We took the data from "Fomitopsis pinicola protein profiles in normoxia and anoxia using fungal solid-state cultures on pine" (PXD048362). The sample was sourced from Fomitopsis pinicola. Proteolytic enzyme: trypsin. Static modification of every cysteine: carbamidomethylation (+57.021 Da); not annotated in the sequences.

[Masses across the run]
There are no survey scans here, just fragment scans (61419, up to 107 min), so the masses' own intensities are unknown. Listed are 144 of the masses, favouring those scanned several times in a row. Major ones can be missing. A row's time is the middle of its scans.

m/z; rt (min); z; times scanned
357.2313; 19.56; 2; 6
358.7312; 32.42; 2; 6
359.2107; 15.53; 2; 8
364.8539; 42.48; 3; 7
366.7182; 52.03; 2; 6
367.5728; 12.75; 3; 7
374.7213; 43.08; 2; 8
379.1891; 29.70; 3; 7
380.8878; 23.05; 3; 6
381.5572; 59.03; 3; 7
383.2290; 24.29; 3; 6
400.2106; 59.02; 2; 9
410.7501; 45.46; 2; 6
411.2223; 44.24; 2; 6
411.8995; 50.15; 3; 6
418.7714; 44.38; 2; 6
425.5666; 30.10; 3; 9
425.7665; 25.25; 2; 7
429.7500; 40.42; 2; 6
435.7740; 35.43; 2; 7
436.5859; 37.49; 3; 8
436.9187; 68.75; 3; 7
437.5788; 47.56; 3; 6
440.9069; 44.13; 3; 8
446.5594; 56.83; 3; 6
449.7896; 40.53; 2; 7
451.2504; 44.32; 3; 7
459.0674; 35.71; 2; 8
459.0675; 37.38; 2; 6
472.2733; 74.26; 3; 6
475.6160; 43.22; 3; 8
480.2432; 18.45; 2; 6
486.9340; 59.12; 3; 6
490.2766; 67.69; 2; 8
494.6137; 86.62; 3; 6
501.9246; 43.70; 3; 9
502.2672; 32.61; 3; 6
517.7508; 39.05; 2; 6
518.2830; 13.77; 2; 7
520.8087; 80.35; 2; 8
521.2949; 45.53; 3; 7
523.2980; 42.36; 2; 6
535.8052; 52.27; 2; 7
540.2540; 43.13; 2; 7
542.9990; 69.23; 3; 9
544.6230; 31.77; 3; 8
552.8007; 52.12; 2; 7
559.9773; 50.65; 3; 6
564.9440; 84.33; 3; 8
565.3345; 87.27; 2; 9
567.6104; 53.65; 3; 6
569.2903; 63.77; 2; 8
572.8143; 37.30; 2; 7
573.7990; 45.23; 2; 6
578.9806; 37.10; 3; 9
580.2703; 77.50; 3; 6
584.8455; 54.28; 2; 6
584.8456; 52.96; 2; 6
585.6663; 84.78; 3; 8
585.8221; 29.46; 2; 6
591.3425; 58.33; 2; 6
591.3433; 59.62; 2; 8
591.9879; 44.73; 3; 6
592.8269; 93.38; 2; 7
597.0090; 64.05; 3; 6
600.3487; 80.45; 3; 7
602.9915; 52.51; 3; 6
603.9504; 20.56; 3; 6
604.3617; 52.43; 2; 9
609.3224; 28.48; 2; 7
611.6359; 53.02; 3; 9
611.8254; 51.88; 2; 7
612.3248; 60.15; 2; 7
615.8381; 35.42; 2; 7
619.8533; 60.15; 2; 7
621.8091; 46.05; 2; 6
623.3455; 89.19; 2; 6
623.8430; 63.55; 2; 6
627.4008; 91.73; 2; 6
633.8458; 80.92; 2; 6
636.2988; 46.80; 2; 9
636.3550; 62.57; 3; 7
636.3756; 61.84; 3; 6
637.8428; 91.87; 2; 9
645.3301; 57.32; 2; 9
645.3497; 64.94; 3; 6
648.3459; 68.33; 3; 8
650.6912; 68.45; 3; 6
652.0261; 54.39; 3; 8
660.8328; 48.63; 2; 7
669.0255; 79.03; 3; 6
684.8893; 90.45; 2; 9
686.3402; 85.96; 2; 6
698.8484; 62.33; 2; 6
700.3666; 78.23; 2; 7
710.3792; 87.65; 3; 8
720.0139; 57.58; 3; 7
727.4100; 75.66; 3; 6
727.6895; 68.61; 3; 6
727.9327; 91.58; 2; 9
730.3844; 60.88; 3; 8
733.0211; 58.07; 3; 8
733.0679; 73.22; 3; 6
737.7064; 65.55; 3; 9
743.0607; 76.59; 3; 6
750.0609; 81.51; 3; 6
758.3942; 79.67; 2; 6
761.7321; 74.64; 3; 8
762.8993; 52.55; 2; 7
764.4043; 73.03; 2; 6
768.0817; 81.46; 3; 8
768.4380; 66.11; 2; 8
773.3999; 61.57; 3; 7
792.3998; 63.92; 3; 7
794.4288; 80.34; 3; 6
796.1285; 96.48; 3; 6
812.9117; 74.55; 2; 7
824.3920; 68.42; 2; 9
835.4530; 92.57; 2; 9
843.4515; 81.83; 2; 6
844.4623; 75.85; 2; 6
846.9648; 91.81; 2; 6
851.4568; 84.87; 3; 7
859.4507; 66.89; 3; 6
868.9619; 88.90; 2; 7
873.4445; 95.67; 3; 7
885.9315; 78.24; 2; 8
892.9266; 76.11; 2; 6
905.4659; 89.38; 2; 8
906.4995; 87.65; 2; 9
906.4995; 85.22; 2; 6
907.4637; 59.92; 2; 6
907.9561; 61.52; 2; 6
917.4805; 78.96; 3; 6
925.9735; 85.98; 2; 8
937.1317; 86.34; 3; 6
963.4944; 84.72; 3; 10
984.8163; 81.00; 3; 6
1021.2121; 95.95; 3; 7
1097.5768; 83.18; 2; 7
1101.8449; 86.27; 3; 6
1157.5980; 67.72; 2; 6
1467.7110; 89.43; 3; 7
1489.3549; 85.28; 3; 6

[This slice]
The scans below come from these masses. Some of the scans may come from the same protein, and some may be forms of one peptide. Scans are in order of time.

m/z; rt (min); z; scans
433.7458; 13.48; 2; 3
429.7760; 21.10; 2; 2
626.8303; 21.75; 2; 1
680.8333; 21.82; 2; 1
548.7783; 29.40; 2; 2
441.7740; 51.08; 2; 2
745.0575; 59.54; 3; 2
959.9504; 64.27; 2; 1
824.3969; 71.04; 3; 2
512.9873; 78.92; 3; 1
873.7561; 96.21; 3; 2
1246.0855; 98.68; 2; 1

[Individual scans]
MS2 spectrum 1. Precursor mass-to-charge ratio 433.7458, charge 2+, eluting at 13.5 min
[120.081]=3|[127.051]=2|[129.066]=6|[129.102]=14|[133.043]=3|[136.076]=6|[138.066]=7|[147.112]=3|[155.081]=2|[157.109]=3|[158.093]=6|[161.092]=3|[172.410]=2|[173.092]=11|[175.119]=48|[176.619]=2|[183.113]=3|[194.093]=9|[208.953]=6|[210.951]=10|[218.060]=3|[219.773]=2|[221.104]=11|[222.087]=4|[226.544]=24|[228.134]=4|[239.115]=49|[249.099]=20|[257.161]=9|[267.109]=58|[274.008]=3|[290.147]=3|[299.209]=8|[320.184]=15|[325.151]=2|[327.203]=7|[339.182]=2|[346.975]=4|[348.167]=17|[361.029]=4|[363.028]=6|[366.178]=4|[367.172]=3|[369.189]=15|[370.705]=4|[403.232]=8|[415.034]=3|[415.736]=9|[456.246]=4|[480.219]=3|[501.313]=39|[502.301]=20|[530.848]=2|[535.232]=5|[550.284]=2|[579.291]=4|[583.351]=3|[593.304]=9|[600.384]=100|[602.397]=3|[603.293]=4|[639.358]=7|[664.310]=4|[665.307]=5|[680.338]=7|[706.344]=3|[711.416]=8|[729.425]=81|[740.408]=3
Shortlist: {"HEVGGIVR": 0.99}
Source protein: Fumarylacetoacetase-like C-terminal domain-containing protein (FOMPIDRAFT_1024504, S8E5Y2, Fomitopsis schrenkii)
Fragment matches:
175.119: y1
501.313: y5
600.384: y6
729.425: y7
267.109: b2
366.178: b3
480.219: b5
593.304: b6
157.109: y1-H2O
158.093: y1-NH3
257.161: y2-NH3
583.351: y6-NH3
711.416: y7-H2O
249.099: b2-H2O
348.167: b3-H2O
239.115: a2
228.134: internal GGI
327.203: internal VGGI

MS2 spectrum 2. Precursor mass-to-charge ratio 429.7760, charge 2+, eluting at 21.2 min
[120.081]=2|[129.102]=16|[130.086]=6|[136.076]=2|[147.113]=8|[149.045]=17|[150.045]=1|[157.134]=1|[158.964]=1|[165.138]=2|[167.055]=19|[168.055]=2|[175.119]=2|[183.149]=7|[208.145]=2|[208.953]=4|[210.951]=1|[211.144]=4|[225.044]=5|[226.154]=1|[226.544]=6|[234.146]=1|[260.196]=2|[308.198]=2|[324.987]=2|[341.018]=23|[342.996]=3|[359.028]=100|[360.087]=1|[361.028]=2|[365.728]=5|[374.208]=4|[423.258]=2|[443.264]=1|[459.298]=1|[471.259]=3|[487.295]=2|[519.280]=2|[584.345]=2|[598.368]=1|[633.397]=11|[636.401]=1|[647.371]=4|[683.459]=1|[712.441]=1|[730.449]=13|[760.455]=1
Shortlist: {"KPPLYLK": 0.98}
Source protein: Fumarylacetoacetase-like C-terminal domain-containing protein (FOMPIDRAFT_1024504, S8E5Y2, Fomitopsis schrenkii)
Fragment matches:
147.113: y1
260.196: y2
423.258: y3
633.397: y5
730.449: y6
365.728: y6²⁺
226.154: b2
712.441: b6
129.102: y1-H2O
130.086: y1-NH3
208.145: b2-H2O
136.076: imm Y

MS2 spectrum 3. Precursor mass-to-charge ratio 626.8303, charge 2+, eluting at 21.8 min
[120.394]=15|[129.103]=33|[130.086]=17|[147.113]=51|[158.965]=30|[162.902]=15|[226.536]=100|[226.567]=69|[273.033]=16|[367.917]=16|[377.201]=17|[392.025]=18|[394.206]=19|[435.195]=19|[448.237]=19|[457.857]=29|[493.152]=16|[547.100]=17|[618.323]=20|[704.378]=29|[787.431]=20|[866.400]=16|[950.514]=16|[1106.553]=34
Shortlist: {"RFASIETATEK": 0.90}
Source protein: BAR-domain-containing protein (FOMPIDRAFT_1026541, S8F3B6, Fomitopsis schrenkii)
Fragment matches:
147.113: y1
377.201: y3
448.237: y4
704.378: b6
1106.553: b10
129.103: y1-H2O
130.086: y1-NH3
394.206: b7-H2O²⁺
618.323: p-NH3²⁺

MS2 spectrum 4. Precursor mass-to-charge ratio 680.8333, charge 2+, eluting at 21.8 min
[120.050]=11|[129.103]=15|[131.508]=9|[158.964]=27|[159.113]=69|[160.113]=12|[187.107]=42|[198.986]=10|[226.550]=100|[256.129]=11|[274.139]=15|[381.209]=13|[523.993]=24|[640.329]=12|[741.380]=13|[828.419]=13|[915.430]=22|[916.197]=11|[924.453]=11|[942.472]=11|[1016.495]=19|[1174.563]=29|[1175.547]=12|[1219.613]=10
Shortlist: {"SVSATSSTASTFSK": 0.99}
Source protein: BAR-domain-containing protein (FOMPIDRAFT_1026541, S8F3B6, Fomitopsis schrenkii)
Fragment matches:
381.209: y3
640.329: y6
741.380: y7
828.419: y8
915.430: y9
1016.495: y10
1174.563: y12
187.107: b2
274.139: b3
129.103: y1-H2O
256.129: b3-H2O
159.113: a2

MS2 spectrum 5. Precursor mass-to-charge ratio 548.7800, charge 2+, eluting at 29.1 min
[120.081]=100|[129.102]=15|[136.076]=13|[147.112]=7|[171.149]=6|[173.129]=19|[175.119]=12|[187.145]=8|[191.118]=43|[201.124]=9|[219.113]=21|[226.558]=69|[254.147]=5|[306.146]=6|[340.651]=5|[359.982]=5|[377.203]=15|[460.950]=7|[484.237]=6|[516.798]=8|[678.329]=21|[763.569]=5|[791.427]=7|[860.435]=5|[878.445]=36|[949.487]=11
Shortlist: {"FASIETATEK": 0.99}
Source protein: BAR-domain-containing protein (FOMPIDRAFT_1026541, S8F3B6, Fomitopsis schrenkii)
Fragment matches:
147.112: y1
377.203: y3
678.329: y6
791.427: y7
878.445: y8
949.487: y9
219.113: b2
306.146: b3
129.102: y1-H2O
860.435: y8-H2O
191.118: a2
173.129: internal SI-CO
201.124: internal SI
120.081: imm F

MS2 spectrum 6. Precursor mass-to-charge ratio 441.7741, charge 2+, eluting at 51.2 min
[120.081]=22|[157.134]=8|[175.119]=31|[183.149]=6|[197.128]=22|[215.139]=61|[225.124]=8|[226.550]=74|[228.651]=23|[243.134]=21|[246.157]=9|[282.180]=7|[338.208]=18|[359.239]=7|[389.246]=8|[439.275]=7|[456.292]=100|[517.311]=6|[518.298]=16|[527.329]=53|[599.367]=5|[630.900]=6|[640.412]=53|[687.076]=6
Shortlist: {"ELLAPLAR": 0.99}
Source protein: Fumarylacetoacetase-like C-terminal domain-containing protein (FOMPIDRAFT_1024504, S8E5Y2, Fomitopsis schrenkii)
Fragment matches:
175.119: y1
246.157: y2
359.239: y3
456.292: y4
228.651: y4²⁺
527.329: y5
640.412: y6
243.134: b2
225.124: b2-H2O
338.208: b3-H2O
215.139: a2
282.180: internal LAP

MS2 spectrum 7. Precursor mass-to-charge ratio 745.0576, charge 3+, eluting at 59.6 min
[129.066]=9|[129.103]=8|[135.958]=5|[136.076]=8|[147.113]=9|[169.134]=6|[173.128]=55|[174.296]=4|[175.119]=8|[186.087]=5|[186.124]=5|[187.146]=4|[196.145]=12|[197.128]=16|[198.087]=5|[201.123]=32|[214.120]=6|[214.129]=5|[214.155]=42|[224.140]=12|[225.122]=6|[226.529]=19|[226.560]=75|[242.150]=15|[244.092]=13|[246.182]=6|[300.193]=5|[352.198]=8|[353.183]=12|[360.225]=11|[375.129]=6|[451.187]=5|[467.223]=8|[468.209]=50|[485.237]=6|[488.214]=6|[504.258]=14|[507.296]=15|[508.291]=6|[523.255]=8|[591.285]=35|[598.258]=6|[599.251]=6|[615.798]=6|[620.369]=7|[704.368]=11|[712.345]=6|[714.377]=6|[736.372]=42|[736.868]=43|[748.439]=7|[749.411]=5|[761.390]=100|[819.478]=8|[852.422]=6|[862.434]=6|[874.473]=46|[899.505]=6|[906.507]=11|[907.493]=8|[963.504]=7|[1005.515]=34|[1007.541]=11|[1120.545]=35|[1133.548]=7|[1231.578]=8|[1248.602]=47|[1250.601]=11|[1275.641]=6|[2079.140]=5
Shortlist: {"TVVNGQTLQNGNTSAQIFNVK": 0.99}
Source protein: Fumarylacetoacetase-like C-terminal domain-containing protein (FOMPIDRAFT_1024504, S8E5Y2, Fomitopsis schrenkii)
Fragment matches:
147.113: y1
246.182: y2
360.225: y3
507.296: y4
748.439: y6
819.478: y7
906.507: y8
201.123: b2
300.193: b3
129.103: y1-H2O
1275.641: y12-NH3
173.128: a2
Probable co-eluting peptide: QIQDMLGLSSQNR [z=2] - y1 175.119, b2 242.150, b4 485.237, y4 504.258, y5 591.285, y6 704.368, y7 761.390, y8 874.473, y9 1005.515, y10 1120.545, y11 1248.602

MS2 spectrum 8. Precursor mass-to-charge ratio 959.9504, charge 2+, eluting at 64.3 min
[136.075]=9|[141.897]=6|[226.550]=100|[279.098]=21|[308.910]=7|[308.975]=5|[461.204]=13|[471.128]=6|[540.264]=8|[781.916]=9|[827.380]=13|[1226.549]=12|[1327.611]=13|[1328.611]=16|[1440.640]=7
Shortlist: {"YDVTITGNDIATDYETK": 0.90}
Source protein: BAR-domain-containing protein (FOMPIDRAFT_1026541, S8F3B6, Fomitopsis schrenkii)
Fragment matches:
540.264: y4
827.380: y7
1226.549: y11
1327.611: y12
279.098: b2
461.204: b4-H2O
136.075: imm Y
1328.611: y12 M+1

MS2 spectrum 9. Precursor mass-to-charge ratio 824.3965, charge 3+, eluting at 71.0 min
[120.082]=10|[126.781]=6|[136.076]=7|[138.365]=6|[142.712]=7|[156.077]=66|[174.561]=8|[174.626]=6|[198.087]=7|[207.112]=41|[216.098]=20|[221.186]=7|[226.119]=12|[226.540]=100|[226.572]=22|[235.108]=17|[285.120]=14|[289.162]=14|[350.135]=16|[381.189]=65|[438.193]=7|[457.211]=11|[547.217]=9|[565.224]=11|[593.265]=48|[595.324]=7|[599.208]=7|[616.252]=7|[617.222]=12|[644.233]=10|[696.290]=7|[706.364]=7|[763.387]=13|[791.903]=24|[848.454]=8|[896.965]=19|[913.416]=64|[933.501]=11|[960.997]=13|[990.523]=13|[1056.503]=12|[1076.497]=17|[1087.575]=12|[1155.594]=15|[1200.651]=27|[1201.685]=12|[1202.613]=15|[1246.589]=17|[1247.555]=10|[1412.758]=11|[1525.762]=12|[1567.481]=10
Shortlist: {"SFDNTNPLGPCIVAAHAIPDPQH": 0.99}
Source protein: Fumarylacetoacetase-like C-terminal domain-containing protein (FOMPIDRAFT_1024504, S8E5Y2, Fomitopsis schrenkii)
Fragment matches:
156.077: y1
381.189: y3
593.265: y5
706.364: y6
1056.503: y10
1155.594: y11
1525.762: y14
763.387: y14²⁺
791.903: y15²⁺
896.965: y17²⁺
235.108: b2
350.135: b3
565.224: b5
547.217: b5-H2O
207.112: a2
198.087: internal NT-H2O
216.098: internal NT
226.119: internal PQ
120.082: imm F

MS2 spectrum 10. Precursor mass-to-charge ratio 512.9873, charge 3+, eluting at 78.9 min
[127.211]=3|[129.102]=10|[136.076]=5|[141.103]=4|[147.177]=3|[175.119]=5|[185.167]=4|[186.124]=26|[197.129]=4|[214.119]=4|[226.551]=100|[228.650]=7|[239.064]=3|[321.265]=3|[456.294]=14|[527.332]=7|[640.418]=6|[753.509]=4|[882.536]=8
Against scan 6, this peptide measures about 654.41 Da heavier. Shared peaks include that scan's y1, y4, y4²⁺, y5 and y6.
Shortlist: {"NVLTVKELLAPLAR": 0.99}
Source protein: Fumarylacetoacetase-like C-terminal domain-containing protein (FOMPIDRAFT_1024504, S8E5Y2, Fomitopsis schrenkii)
Fragment matches:
175.119: y1
456.294: y4
228.650: y4²⁺
527.332: y5
640.418: y6
753.509: y7
882.536: y8
214.119: b2
186.124: a2

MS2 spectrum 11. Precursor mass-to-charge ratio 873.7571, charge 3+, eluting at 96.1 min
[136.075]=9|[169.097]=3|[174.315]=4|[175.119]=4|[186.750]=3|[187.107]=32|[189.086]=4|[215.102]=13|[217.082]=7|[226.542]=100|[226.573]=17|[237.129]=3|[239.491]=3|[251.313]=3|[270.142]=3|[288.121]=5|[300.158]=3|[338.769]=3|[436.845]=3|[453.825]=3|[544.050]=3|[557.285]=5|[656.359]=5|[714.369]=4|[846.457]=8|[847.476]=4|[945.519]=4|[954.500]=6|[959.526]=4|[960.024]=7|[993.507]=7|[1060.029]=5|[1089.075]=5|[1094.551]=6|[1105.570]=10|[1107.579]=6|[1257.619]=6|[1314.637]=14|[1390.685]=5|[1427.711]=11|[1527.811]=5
Shortlist: {"DVSEAEALDYVLGYTGANDVSFRK": 0.90}
Source protein: Fumarylacetoacetase-like C-terminal domain-containing protein (FOMPIDRAFT_1024504, S8E5Y2, Fomitopsis schrenkii)
Fragment matches:
993.507: y9
1094.551: y10
1257.619: y11
1314.637: y12
1427.711: y13
714.369: y13²⁺
215.102: b2
187.107: a2
136.075: imm Y

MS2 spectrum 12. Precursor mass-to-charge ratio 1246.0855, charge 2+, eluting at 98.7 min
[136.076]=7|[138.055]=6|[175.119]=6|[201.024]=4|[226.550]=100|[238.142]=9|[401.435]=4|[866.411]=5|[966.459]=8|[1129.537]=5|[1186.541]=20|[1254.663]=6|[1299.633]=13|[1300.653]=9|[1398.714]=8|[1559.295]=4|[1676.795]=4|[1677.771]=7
Against scan 11, this peptide measures about 128.09 Da lighter. Moved by the same mass: scan 11's y10 to 966.459 (y9 here), y11 to 1129.537 (y10 here), y12 to 1186.541 (y11 here), y13 to 1299.633 (y12 here).
Shortlist: {"DVSEAEALDYVLGYTGANDVSFR": 0.90}
Source protein: Fumarylacetoacetase-like C-terminal domain-containing protein (FOMPIDRAFT_1024504, S8E5Y2, Fomitopsis schrenkii)
Fragment matches:
175.119: y1
966.459: y9
1129.537: y10
1186.541: y11
1299.633: y12
1398.714: y13
1676.795: y15
136.076: imm Y

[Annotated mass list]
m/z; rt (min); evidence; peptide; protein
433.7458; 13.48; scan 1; HEVGGIVR; Fumarylacetoacetase-like C-terminal domain-containing protein (S8E5Y2)
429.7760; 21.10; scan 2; KPPLYLK; Fumarylacetoacetase-like C-terminal domain-containing protein (S8E5Y2)
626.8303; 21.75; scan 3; RFASIETATEK; BAR-domain-containing protein (S8F3B6)
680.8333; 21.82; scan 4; SVSATSSTASTFSK; BAR-domain-containing protein (S8F3B6)
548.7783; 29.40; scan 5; FASIETATEK; BAR-domain-containing protein (S8F3B6)
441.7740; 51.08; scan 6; ELLAPLAR; Fumarylacetoacetase-like C-terminal domain-containing protein (S8E5Y2)
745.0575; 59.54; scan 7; TVVNGQTLQNGNTSAQIFNVK; Fumarylacetoacetase-like C-terminal domain-containing protein (S8E5Y2)
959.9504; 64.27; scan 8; YDVTITGNDIATDYETK; BAR-domain-containing protein (S8F3B6)
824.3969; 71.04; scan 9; SFDNTNPLGPCIVAAHAIPDPQH; Fumarylacetoacetase-like C-terminal domain-containing protein (S8E5Y2)
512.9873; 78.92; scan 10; NVLTVKELLAPLAR; Fumarylacetoacetase-like C-terminal domain-containing protein (S8E5Y2)
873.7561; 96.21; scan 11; DVSEAEALDYVLGYTGANDVSFRK; Fumarylacetoacetase-like C-terminal domain-containing protein (S8E5Y2)
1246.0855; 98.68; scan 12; DVSEAEALDYVLGYTGANDVSFR; Fumarylacetoacetase-like C-terminal domain-containing protein (S8E5Y2)

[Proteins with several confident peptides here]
- Scans 1, 2, 6, 7, 9, 10, 11 and 12: 8 peptides of Fumarylacetoacetase-like C-terminal domain-containing protein (FOMPIDRAFT_1024504, S8E5Y2, Fomitopsis schrenkii). These scans cover residues 63-84, 152-175, 190-212, 217-237 and 268-274 of its 305 residues.
- Scans 3, 4, 5 and 8: 4 peptides of BAR-domain-containing protein (FOMPIDRAFT_1026541, S8F3B6, Fomitopsis schrenkii). These scans cover residues 36-46, 242-258 and 300-313 of its 418 residues.